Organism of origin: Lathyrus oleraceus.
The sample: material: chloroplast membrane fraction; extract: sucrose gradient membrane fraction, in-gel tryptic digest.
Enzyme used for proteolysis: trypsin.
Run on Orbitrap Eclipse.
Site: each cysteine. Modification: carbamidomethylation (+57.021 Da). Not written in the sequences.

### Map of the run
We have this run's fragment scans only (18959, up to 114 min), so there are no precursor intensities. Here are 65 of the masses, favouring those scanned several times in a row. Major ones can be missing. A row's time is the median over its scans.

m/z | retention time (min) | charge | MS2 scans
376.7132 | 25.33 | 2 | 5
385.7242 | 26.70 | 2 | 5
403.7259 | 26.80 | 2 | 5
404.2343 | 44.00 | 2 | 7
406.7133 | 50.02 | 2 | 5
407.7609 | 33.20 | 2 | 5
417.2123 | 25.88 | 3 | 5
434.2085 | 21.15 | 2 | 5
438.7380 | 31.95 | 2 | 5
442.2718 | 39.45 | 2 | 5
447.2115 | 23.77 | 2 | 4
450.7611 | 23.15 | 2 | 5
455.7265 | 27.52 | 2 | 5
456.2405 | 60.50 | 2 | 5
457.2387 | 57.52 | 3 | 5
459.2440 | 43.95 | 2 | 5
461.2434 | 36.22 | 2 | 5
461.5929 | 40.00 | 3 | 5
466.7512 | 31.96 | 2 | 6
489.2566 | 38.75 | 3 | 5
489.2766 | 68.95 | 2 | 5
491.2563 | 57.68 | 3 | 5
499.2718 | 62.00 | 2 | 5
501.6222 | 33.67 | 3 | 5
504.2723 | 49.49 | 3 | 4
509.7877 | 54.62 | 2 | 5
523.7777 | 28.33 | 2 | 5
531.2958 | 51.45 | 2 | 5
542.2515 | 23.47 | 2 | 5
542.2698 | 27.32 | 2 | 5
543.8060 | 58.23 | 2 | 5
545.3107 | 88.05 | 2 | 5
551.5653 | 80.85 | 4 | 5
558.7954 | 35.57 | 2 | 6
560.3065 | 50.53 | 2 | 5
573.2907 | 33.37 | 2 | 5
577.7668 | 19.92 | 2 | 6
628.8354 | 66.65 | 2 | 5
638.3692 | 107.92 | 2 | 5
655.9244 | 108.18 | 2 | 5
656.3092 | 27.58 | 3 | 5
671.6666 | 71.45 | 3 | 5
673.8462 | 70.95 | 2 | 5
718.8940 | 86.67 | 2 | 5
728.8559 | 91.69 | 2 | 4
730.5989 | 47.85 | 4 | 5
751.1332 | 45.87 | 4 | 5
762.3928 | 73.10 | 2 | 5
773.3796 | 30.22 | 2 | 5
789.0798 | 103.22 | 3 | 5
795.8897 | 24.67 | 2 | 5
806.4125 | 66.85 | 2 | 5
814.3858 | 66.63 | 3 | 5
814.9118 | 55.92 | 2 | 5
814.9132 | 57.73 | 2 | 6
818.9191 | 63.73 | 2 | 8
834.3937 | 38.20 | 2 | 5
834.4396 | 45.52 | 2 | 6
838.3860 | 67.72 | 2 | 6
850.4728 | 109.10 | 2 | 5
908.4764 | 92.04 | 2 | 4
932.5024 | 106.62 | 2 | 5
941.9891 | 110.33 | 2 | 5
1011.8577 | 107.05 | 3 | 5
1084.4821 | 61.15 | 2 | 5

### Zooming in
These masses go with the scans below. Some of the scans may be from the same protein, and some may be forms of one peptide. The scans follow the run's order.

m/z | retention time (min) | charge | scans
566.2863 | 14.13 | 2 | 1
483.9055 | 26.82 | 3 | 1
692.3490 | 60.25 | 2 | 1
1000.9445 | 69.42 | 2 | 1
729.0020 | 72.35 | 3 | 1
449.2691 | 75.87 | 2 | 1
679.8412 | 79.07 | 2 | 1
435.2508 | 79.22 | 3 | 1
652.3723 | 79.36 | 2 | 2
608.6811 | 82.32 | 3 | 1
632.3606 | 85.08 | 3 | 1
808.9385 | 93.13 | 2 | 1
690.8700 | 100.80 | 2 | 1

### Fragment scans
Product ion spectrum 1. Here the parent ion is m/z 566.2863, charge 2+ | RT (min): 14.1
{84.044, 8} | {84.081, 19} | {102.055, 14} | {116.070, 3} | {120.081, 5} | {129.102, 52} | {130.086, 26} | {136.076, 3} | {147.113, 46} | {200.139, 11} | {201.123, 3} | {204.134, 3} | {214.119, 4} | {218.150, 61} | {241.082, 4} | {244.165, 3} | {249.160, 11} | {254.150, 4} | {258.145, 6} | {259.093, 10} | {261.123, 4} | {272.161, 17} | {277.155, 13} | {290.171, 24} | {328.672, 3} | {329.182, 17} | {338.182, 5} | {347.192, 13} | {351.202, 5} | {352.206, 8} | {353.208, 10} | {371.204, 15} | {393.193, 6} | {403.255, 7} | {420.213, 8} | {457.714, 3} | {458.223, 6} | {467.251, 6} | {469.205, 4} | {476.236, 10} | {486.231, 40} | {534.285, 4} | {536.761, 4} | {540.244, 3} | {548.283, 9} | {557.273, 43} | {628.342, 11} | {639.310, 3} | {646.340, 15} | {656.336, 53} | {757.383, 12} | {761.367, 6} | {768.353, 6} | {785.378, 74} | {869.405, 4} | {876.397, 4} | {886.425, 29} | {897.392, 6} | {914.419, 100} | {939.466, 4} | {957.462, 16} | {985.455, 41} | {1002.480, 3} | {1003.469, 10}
Peak labels: [(147.113, "y1"), (218.150, "y2"), (347.192, "y3"), (476.236, "y4"), (646.340, "y6"), (761.367, "y7"), (876.397, "y8"), (371.204, "b3"), (486.231, "b4"), (557.273, "b5"), (656.336, "b6"), (328.672, "b6 2+"), (785.378, "b7"), (393.193, "b7 2+"), (914.419, "b8"), (457.714, "b8 2+"), (985.455, "b9"), (129.102, "y1-H2O"), (130.086, "y1-NH3"), (200.139, "y2-H2O"), (201.123, "y2-NH3"), (329.182, "y3-H2O"), (458.223, "y4-H2O"), (469.205, "b4-NH3"), (540.244, "b5-NH3"), (639.310, "b6-NH3"), (768.353, "b7-NH3"), (897.392, "b8-NH3"), (628.342, "a6"), (757.383, "a7"), (886.425, "a8"), (957.462, "a9"), (241.082, "internal EE-H2O"), (259.093, "internal EE"), (84.044, "imm E-H2O"), (84.081, "imm K-NH3"), (102.055, "imm E")]
Proposed sequence: RVDDAVEEAK (confidence 99%)
Source protein: GPI inositol-deacylase (KIW84_050019, A0A9D4WHG6)

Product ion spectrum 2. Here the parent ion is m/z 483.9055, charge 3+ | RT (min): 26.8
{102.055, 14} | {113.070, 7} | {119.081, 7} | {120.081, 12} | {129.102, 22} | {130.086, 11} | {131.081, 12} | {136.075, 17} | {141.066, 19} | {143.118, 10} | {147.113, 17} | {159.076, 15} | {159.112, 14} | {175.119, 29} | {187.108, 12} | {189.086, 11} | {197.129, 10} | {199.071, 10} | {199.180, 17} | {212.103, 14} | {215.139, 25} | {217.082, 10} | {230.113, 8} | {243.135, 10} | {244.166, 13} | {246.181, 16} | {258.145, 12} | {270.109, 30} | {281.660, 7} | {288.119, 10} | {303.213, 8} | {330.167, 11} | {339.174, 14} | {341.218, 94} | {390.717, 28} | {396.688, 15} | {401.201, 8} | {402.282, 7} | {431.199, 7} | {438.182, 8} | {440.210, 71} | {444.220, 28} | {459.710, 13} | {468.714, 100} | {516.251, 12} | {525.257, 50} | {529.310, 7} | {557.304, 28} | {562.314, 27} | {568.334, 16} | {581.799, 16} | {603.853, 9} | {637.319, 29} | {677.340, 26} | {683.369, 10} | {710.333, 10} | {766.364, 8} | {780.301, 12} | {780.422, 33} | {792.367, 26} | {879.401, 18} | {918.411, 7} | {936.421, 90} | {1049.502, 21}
Peak labels: [(175.119, "y1"), (303.213, "y2"), (402.282, "y3"), (562.314, "y4"), (281.660, "y4 2+"), (677.340, "y5"), (339.174, "y5 2+"), (792.367, "y6"), (396.688, "y6 2+"), (879.401, "y7"), (936.421, "y8"), (468.714, "y8 2+"), (1049.502, "y9"), (525.257, "y9 2+"), (581.799, "y10 2+"), (159.076, "b2"), (288.119, "b3"), (401.201, "b4"), (330.167, "y5-H2O 2+"), (431.199, "y7-H2O 2+"), (918.411, "y8-H2O"), (459.710, "y8-H2O 2+"), (516.251, "y9-H2O 2+"), (637.319, "y11-H2O 2+"), (141.066, "b2-H2O"), (270.109, "b3-H2O"), (131.081, "a2"), (189.086, "internal SE-CO"), (199.071, "internal SE-H2O"), (215.139, "internal EL-CO"), (217.082, "internal SE"), (243.135, "internal EL"), (258.145, "internal LGS"), (102.055, "imm E")]
Proposed sequence: ASELLGSDDCVKR (confidence 99%)
Source protein: Uncharacterized protein (KIW84_032157, A0A9D4XUD1)

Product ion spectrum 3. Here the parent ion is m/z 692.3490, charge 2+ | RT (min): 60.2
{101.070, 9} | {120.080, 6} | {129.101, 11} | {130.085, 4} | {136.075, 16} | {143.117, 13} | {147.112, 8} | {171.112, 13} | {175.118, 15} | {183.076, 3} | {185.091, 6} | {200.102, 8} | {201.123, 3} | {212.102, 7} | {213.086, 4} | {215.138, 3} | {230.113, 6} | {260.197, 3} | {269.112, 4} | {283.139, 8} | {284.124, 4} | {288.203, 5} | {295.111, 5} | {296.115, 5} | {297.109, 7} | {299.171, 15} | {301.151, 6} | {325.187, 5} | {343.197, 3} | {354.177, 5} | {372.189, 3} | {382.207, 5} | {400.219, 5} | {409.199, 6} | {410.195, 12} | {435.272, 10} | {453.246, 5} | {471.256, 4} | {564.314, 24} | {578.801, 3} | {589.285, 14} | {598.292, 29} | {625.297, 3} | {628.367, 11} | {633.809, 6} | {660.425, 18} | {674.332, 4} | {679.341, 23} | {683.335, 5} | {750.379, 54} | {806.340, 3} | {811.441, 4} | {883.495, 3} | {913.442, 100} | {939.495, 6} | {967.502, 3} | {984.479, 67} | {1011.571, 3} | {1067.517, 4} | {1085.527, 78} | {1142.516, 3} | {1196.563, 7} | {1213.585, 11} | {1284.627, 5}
Peak labels: [(175.118, "y1"), (288.203, "y2"), (435.272, "y3"), (564.314, "y4"), (679.341, "y5"), (750.379, "y6"), (913.442, "y7"), (984.479, "y8"), (1085.527, "y9"), (1213.585, "y10"), (1284.627, "y11"), (171.112, "b2"), (299.171, "b3"), (400.219, "b4"), (471.256, "b5"), (1067.517, "y9-H2O"), (1196.563, "y10-NH3"), (598.292, "y10-H2O 2+"), (633.809, "y11-H2O 2+"), (382.207, "b4-H2O"), (453.246, "b5-H2O"), (143.117, "a2"), (200.102, "internal AQ"), (212.102, "internal QT-H2O"), (230.113, "internal QT"), (283.139, "internal AQT-H2O"), (301.151, "internal AQT"), (372.189, "internal AQTA"), (101.070, "imm Q"), (120.080, "imm F"), (136.075, "imm Y")]
Proposed sequence: VAQTAYADEFIR (confidence 99%)
Source protein: ABC transporter B family member 29, chloroplastic (KIW84_062233, A0A9D4W4J0)

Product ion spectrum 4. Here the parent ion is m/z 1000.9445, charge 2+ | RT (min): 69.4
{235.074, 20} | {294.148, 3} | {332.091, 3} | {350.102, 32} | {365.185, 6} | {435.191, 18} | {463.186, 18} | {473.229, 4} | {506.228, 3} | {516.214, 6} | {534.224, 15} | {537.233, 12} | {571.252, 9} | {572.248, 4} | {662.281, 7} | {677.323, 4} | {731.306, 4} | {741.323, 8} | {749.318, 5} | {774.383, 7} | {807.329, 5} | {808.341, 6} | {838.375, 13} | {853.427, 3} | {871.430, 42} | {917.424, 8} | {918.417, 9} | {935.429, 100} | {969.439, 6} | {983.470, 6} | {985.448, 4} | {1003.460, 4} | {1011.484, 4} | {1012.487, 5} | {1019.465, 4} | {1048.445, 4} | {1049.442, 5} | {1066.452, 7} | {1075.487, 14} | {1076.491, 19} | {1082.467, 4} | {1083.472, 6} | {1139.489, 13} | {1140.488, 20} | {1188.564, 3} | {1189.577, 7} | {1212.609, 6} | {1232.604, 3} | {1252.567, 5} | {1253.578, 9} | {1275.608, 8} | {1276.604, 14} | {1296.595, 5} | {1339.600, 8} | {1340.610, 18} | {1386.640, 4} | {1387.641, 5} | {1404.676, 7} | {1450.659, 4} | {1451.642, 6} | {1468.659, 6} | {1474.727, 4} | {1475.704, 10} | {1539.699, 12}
Peak labels: [(294.148, "y2"), (365.185, "y3"), (537.233, "y5"), (741.323, "y7"), (838.375, "y8"), (935.429, "y9"), (1066.452, "b10"), (463.186, "y4-NH3"), (677.323, "y7-CH4SO"), (871.430, "y9-CH4SO"), (917.424, "y9-H2O"), (1048.445, "b10-H2O"), (571.252, "internal PPGFGD")]
Proposed sequence: MSDIAQSLGM(diox)PPGFGDAM(ox)K (confidence 20%); M(diox)SDIAQSLGMPPGFGDAM(ox)K (confidence 15%)
The peaks do not settle the modification site.
Source protein: Nucleoid-associated protein (KIW84_040272, A0A9D4X9R7), if the peptide is right

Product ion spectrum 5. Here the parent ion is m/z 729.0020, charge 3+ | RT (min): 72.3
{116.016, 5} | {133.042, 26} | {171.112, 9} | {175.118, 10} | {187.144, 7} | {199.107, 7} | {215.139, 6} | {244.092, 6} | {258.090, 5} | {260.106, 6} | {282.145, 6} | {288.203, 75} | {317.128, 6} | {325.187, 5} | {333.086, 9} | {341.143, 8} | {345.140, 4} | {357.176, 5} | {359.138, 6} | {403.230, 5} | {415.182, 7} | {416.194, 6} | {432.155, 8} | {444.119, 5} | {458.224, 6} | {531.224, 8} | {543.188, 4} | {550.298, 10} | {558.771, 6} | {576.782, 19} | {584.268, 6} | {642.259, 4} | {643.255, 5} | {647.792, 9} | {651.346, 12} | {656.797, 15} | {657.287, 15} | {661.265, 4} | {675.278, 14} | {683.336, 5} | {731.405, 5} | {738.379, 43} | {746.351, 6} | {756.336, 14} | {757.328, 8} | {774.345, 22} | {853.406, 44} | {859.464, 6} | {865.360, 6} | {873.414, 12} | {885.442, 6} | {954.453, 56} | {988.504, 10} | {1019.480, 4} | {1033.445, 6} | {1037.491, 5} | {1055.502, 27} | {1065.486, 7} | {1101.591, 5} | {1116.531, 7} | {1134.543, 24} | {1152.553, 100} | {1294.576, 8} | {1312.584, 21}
Peak labels: [(175.118, "y1"), (288.203, "y2"), (403.230, "y3"), (550.298, "y4"), (651.346, "y5"), (738.379, "y6"), (853.406, "y7"), (954.453, "y8"), (1055.502, "y9"), (1152.553, "y10"), (576.782, "y10 2+"), (1312.584, "y11"), (656.797, "y11 2+"), (215.139, "b2"), (458.224, "b4"), (675.278, "b6"), (774.345, "b7"), (873.414, "b8"), (1033.445, "b9"), (1037.491, "y9-H2O"), (1134.543, "y10-H2O"), (1294.576, "y11-H2O"), (647.792, "y11-H2O 2+"), (325.187, "b3-H2O"), (756.336, "b7-H2O"), (187.144, "a2"), (746.351, "a7"), (171.112, "internal PT-CO"), (199.107, "internal PT"), (244.092, "internal QD"), (258.090, "internal CP"), (260.106, "internal CV"), (317.128, "internal GCV"), (333.086, "internal DGC"), (345.140, "internal TQD"), (359.138, "internal CPT"), (415.182, "internal PTTD"), (416.194, "internal GCVV"), (432.155, "internal DGCV"), (133.042, "imm C(cam)")]
Proposed sequence: LTQDGCVVCPTTDSTFDLR (confidence 99%)
Source protein: Rieske domain-containing protein (KIW84_025467, A0A9D5BDL3)

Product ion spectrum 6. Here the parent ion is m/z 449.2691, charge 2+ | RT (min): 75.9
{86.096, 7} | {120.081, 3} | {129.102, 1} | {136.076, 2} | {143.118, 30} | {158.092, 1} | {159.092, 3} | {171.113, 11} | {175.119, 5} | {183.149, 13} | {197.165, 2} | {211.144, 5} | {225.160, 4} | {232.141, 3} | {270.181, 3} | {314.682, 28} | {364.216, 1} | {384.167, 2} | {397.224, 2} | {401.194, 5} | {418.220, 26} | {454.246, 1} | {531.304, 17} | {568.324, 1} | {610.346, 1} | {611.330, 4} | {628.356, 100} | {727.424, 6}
Peak labels: [(175.119, "y1"), (232.141, "y2"), (418.220, "y3"), (531.304, "y4"), (628.356, "y5"), (314.682, "y5 2+"), (727.424, "y6"), (364.216, "y6 2+"), (171.113, "b2"), (270.181, "b3"), (158.092, "y1-NH3"), (401.194, "y3-NH3"), (611.330, "y5-NH3"), (143.118, "a2"), (183.149, "internal PL-CO"), (211.144, "internal PL"), (397.224, "internal PLW"), (454.246, "internal PLWG"), (86.096, "imm L/I"), (159.092, "imm W")]
Proposed sequence: GLVPLWGR (confidence 99%)
Source protein: Mitochondrial phosphate carrier protein 3 (KIW84_033143, A0A9D5AZK3)

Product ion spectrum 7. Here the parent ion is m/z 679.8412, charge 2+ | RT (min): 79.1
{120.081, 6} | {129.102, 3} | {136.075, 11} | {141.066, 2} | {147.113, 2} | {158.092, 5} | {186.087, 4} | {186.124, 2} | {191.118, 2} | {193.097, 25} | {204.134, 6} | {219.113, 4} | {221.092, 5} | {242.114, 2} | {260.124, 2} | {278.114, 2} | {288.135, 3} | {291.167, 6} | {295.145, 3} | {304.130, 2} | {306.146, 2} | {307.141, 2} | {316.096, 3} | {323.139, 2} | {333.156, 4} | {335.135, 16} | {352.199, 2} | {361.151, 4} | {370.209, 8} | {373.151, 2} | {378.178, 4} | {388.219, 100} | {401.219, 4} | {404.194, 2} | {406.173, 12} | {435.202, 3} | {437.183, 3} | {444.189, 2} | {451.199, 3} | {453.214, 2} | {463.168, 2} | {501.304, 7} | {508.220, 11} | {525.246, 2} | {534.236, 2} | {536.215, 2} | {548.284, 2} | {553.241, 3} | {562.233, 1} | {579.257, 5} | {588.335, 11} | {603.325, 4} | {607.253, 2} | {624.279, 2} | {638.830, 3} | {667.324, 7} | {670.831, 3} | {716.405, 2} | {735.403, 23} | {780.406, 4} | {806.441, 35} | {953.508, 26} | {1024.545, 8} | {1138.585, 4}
Peak labels: [(147.113, "y1"), (204.134, "y2"), (291.167, "y3"), (388.219, "y4"), (501.304, "y5"), (588.335, "y6"), (735.403, "y7"), (806.441, "y8"), (953.508, "y9"), (1024.545, "y10"), (1138.585, "y11"), (221.092, "b2"), (335.135, "b3"), (406.173, "b4"), (553.241, "b5"), (624.279, "b6"), (129.102, "y1-H2O"), (186.124, "y2-H2O"), (370.209, "y4-H2O"), (536.215, "b5-NH3"), (607.253, "b6-NH3"), (193.097, "a2"), (307.141, "a3"), (378.178, "a4"), (525.246, "a5"), (670.831, "precursor-H2O 2+"), (158.092, "internal NA-CO"), (186.087, "internal NA"), (191.118, "internal AF-CO"), (219.113, "internal AF"), (242.114, "internal PSG"), (278.114, "internal YN"), (288.135, "internal AFS-H2O"), (306.146, "internal AFS"), (333.156, "internal NAF"), (404.194, "internal NAFA"), (453.214, "internal FAFS"), (120.081, "imm F"), (136.075, "imm Y")]
Proposed sequence: GYNAFAFSIPSGK (confidence 99%)
Source protein: Protein DETOXIFICATION (KIW84_074202, A0A9D4ZY97)

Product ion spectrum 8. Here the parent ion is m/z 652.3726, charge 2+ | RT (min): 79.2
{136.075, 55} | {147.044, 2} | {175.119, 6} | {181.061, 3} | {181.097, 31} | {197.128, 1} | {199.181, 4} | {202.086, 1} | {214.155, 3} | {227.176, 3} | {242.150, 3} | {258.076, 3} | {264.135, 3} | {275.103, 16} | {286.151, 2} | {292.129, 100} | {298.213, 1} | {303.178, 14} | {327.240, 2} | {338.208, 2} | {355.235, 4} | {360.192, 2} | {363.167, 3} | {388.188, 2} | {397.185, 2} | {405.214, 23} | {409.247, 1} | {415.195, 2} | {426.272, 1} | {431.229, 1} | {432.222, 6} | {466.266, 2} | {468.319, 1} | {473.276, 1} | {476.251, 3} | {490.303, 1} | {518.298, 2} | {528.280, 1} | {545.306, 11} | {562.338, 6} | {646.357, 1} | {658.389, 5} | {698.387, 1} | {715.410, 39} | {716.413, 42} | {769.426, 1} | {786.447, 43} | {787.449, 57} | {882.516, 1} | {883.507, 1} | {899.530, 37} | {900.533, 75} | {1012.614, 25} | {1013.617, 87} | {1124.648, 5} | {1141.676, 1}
Peak labels: [(175.119, "y1"), (303.178, "y2"), (432.222, "y3"), (545.306, "y4"), (658.389, "y5"), (715.410, "y6"), (786.447, "y7"), (899.530, "y8"), (1012.614, "y9"), (292.129, "b2"), (405.214, "b3"), (518.298, "b4"), (646.357, "b6"), (286.151, "y2-NH3"), (415.195, "y3-NH3"), (528.280, "y4-NH3"), (698.387, "y6-NH3"), (769.426, "y7-NH3"), (275.103, "b2-NH3"), (388.188, "b3-NH3"), (264.135, "a2"), (490.303, "a4"), (199.181, "internal IL-CO"), (214.155, "internal QI-CO"), (227.176, "internal IL"), (242.150, "internal QI"), (298.213, "internal ILA"), (355.235, "internal QIL"), (426.272, "internal QILA"), (136.075, "imm Y")]
Proposed sequence: YQILAGIIEQR (confidence 99%)
Source protein: Protein RETICULATA-RELATED 4 (KIW84_074924, A0A9D5A168)

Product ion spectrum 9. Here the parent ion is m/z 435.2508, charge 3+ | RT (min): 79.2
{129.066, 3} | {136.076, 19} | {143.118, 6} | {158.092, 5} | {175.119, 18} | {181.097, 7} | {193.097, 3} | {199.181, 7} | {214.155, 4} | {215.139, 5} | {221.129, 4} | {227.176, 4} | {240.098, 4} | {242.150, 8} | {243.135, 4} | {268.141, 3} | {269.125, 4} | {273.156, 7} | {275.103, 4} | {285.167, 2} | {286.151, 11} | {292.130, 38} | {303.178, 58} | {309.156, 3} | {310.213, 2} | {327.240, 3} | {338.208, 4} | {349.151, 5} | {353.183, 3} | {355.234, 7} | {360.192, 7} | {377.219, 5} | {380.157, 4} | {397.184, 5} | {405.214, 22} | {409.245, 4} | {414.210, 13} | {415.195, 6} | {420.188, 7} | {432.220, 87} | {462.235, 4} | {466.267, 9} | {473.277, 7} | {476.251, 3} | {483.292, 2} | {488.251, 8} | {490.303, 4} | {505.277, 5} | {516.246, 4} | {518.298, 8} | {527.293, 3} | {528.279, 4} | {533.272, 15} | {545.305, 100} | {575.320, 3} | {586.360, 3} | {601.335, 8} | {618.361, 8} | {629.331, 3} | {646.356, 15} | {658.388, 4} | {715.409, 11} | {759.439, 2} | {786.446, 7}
The same neutral mass as scan 8, in a different charge state and at about the same time. Recurring here: that scan's b6, y1, y2, y3, y4, y5, y6 and y7.
Peak labels: [(175.119, "y1"), (303.178, "y2"), (432.220, "y3"), (545.305, "y4"), (273.156, "y4 2+"), (658.388, "y5"), (715.409, "y6"), (786.446, "y7"), (338.208, "y9 3+"), (292.130, "b2"), (405.214, "b3"), (518.298, "b4"), (646.356, "b6"), (759.439, "b7"), (158.092, "y1-NH3"), (285.167, "y2-H2O"), (286.151, "y2-NH3"), (414.210, "y3-H2O"), (415.195, "y3-NH3"), (527.293, "y4-H2O"), (528.279, "y4-NH3"), (275.103, "b2-NH3"), (629.331, "b6-NH3"), (377.219, "a3"), (490.303, "a4"), (618.361, "a6"), (129.066, "internal AG"), (199.181, "internal IL-CO"), (214.155, "internal QI-CO"), (215.139, "internal IE-CO"), (227.176, "internal IL"), (242.150, "internal QI"), (243.135, "internal IE"), (355.234, "internal QIL"), (136.076, "imm Y")]
Proposed sequence: YQILAGIIEQR (confidence 99%)
Source protein: Protein RETICULATA-RELATED 4 (KIW84_074924, A0A9D5A168)

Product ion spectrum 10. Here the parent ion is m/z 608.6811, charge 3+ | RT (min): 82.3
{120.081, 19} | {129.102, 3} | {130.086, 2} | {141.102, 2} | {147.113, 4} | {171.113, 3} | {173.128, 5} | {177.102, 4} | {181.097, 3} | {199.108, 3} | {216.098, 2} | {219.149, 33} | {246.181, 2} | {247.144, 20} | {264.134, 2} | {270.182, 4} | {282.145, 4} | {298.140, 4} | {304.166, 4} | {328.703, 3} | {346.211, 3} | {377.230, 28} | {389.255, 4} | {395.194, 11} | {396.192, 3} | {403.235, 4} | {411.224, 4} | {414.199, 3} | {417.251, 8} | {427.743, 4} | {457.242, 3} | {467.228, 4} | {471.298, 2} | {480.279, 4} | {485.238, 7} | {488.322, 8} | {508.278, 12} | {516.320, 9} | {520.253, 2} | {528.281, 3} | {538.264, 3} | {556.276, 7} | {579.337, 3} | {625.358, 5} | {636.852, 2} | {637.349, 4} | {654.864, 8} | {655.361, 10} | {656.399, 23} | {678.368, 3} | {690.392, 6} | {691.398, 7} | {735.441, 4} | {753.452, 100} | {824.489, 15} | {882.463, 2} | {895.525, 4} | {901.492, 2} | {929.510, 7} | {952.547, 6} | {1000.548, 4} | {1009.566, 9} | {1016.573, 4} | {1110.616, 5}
Peak labels: [(147.113, "y1"), (246.181, "y2"), (656.399, "y6"), (328.703, "y6 2+"), (753.452, "y7"), (377.230, "y7 2+"), (824.489, "y8"), (895.525, "y9"), (952.547, "y10"), (1009.566, "y11"), (1110.616, "y12"), (654.864, "y14 2+"), (247.144, "b2"), (346.211, "b3"), (403.235, "b4"), (516.320, "b5"), (929.510, "b10"), (1000.548, "b11"), (129.102, "y1-H2O"), (130.086, "y1-NH3"), (735.441, "y7-H2O"), (219.149, "a2"), (488.322, "a5"), (171.113, "internal GL"), (181.097, "internal PT-H2O"), (199.108, "internal PT"), (216.098, "internal TGG"), (270.182, "internal VGL"), (298.140, "internal PAE"), (304.166, "internal FVG"), (395.194, "internal PPAE"), (411.224, "internal PAEI"), (414.199, "internal PTTGG"), (417.251, "internal FVGL"), (485.238, "internal PTTGGA"), (508.278, "internal PPAEI"), (120.081, "imm F"), (655.361, "y14 2+ isotope")]
Proposed sequence: VFVGLPTTGGAAPPAEIVK (confidence 99%)
Source protein: Mitochondrial phosphate carrier protein 3 (KIW84_033143, A0A9D5AZK3)

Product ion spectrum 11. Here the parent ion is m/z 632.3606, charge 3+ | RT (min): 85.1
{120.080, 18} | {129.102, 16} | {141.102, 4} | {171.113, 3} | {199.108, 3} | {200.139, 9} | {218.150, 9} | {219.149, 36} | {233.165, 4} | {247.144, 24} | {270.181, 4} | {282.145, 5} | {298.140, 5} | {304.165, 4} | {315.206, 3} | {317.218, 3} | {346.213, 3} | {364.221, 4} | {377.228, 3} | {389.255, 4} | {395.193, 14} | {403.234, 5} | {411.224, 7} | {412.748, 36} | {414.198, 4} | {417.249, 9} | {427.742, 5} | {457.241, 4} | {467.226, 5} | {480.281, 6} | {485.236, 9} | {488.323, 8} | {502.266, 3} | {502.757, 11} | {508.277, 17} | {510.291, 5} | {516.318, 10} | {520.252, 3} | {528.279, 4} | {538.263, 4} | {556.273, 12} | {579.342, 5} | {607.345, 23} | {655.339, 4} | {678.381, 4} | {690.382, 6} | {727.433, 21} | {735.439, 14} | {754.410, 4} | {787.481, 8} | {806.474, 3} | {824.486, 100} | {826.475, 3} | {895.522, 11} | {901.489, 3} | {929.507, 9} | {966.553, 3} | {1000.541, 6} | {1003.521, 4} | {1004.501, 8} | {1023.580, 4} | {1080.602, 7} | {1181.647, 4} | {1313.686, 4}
Compared with scan 10, this peptide measures about 71.04 Da heavier. Shared peaks include scan 10's b2, b3, b4, b5, b10 and b11. Shifted by that mass, divided by the ion's charge: that scan's y1 to 218.150 (y2 here), y2 to 317.218 (y3 here), y6 to 727.433 (y7 here), y6 2+ to 364.221 (y7 2+ here), y7 to 824.486 (y8 here).
Peak labels: [(218.150, "y2"), (317.218, "y3"), (727.433, "y7"), (364.221, "y7 2+"), (824.486, "y8"), (412.748, "y8 2+"), (895.522, "y9"), (966.553, "y10"), (1023.580, "y11"), (1080.602, "y12"), (1181.647, "y13"), (690.382, "y15 2+"), (247.144, "b2"), (346.213, "b3"), (403.234, "b4"), (516.318, "b5"), (929.507, "b10"), (1000.541, "b11"), (200.139, "y2-H2O"), (806.474, "y8-H2O"), (219.149, "a2"), (488.323, "a5"), (171.113, "internal GL"), (199.108, "internal PT"), (270.181, "internal VGL"), (298.140, "internal PAE"), (304.165, "internal FVG"), (395.193, "internal PPAE"), (411.224, "internal PAEI"), (414.198, "internal PTTGG"), (417.249, "internal FVGL"), (485.236, "internal PTTGGA"), (508.277, "internal PPAEI"), (510.291, "internal PAEIV"), (607.345, "internal PPAEIV"), (120.080, "imm F")]
Proposed sequence: VFVGLPTTGGAAPPAEIVKA (confidence 99%)
Source protein: Mitochondrial phosphate carrier protein 3 (KIW84_033143, A0A9D5AZK3)

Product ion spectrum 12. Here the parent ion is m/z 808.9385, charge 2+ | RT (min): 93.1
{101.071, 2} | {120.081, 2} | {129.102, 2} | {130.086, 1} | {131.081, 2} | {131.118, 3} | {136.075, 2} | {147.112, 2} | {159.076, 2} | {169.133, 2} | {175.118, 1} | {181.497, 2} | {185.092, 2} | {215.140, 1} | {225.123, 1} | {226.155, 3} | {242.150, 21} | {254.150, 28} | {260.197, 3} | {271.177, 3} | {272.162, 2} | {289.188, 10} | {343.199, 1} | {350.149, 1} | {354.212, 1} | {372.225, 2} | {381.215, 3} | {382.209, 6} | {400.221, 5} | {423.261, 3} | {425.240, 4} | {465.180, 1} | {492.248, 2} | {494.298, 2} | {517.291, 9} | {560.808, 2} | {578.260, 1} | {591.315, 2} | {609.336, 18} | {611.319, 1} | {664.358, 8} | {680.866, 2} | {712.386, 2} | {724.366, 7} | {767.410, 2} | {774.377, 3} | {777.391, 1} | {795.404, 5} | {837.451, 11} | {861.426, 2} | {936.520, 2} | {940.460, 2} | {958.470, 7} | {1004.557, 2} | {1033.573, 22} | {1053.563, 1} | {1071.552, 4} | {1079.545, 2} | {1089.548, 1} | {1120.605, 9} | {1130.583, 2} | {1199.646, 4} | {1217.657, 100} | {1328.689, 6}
Peak labels: [(147.112, "y1"), (260.197, "y2"), (423.261, "y3"), (609.336, "y4"), (724.366, "y5"), (837.451, "y6"), (936.520, "y7"), (1033.573, "y8"), (517.291, "y8 2+"), (1120.605, "y9"), (560.808, "y9 2+"), (1217.657, "y10"), (159.076, "b2"), (272.162, "b3"), (400.221, "b4"), (129.102, "y1-H2O"), (130.086, "y1-NH3"), (1199.646, "y10-H2O"), (1328.689, "y11-NH3"), (664.358, "y11-H2O 2+"), (254.150, "b3-H2O"), (382.209, "b4-H2O"), (131.081, "a2"), (372.225, "a4"), (185.092, "internal PS"), (215.140, "internal TL"), (242.150, "internal LQ"), (343.199, "internal TLQ"), (350.149, "internal WY"), (381.215, "internal PSPV"), (425.240, "internal PVLD"), (465.180, "internal DWY"), (494.298, "internal PSPVL"), (578.260, "internal LDWY"), (611.319, "internal PVLDW"), (101.071, "imm Q"), (136.075, "imm Y")]
Proposed sequence: GTLQPSPVLDWYLK (confidence 99%)
Source protein: GPI inositol-deacylase (KIW84_050019, A0A9D4WHG6)

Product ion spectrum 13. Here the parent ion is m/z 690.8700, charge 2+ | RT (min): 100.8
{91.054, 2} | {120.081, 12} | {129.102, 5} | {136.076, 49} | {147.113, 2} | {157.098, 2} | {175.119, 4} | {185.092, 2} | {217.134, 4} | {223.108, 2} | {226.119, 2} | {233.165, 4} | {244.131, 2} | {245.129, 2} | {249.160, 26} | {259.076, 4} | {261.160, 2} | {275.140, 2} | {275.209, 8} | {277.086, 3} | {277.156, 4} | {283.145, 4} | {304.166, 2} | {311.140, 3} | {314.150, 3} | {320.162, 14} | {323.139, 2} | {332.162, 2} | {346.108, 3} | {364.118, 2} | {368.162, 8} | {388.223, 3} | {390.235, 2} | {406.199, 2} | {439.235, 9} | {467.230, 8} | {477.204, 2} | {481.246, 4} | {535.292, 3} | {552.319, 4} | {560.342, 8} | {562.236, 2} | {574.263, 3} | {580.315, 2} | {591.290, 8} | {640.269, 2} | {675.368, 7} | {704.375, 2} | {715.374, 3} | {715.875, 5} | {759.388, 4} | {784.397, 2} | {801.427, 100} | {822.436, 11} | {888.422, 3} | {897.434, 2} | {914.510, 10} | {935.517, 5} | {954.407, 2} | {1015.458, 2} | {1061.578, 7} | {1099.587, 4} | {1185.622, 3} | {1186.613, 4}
Peak labels: [(175.119, "y1"), (591.290, "y5"), (704.375, "y6"), (801.427, "y7"), (914.510, "y8"), (1061.578, "y9"), (157.098, "b2"), (320.162, "b3"), (467.230, "b4"), (580.315, "b5"), (574.263, "y5-NH3"), (784.397, "y7-NH3"), (129.102, "a2"), (439.235, "a4"), (552.319, "a5"), (233.165, "internal FI-CO"), (261.160, "internal FI"), (283.145, "internal YF-CO"), (311.140, "internal YF"), (368.162, "internal GYF"), (481.246, "internal GYFI"), (120.081, "imm F"), (136.076, "imm Y")]
Proposed sequence: VGYFIPLPGFDR (confidence 99%)
Source protein: Preprotein translocase subunit scy2 (KIW84_032227, A0A9D5AWC1)
Another precursor seems to contribute: YIEM(ox)SPFSYLFDGLDKK [z=3] - y1 147.113, y2 275.209, b2 277.156, y3 390.235, b3 406.199, y5 560.342, b5 640.269, y6 675.368, y7 822.436, y8 935.517, y10 1185.622

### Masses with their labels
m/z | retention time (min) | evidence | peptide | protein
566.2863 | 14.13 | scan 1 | RVDDAVEEAK | GPI inositol-deacylase (A0A9D4WHG6)
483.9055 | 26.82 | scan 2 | ASELLGSDDCVKR | Uncharacterized protein (A0A9D4XUD1)
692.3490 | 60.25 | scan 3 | VAQTAYADEFIR | ABC transporter B family member 29, chloroplastic (A0A9D4W4J0)
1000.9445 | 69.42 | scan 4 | MSDIAQSLGM(diox)PPGFGDAM(ox)K (only a guess) | Nucleoid-associated protein (A0A9D4X9R7), if the peptide is right
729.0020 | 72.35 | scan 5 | LTQDGCVVCPTTDSTFDLR | Rieske domain-containing protein (A0A9D5BDL3)
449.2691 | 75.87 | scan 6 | GLVPLWGR | Mitochondrial phosphate carrier protein 3 (A0A9D5AZK3)
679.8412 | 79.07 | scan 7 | GYNAFAFSIPSGK | Protein DETOXIFICATION (A0A9D4ZY97)
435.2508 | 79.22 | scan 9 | YQILAGIIEQR | Protein RETICULATA-RELATED 4 (A0A9D5A168)
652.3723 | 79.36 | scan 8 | YQILAGIIEQR | Protein RETICULATA-RELATED 4 (A0A9D5A168)
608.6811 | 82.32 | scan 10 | VFVGLPTTGGAAPPAEIVK | Mitochondrial phosphate carrier protein 3 (A0A9D5AZK3)
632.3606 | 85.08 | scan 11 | VFVGLPTTGGAAPPAEIVKA | Mitochondrial phosphate carrier protein 3 (A0A9D5AZK3)
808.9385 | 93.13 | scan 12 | GTLQPSPVLDWYLK | GPI inositol-deacylase (A0A9D4WHG6)
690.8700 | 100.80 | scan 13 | VGYFIPLPGFDR | Preprotein translocase subunit scy2 (A0A9D5AWC1)

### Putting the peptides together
- Scans 1 and 12: 2 peptides of GPI inositol-deacylase (KIW84_050019, A0A9D4WHG6). These scans cover residues 89-112 of its 315 residues.
- Scans 6, 10 and 11: 3 peptides of Mitochondrial phosphate carrier protein 3 (KIW84_033143, A0A9D5AZK3). These scans cover residues 226-233 and 346-365 of its 365 residues.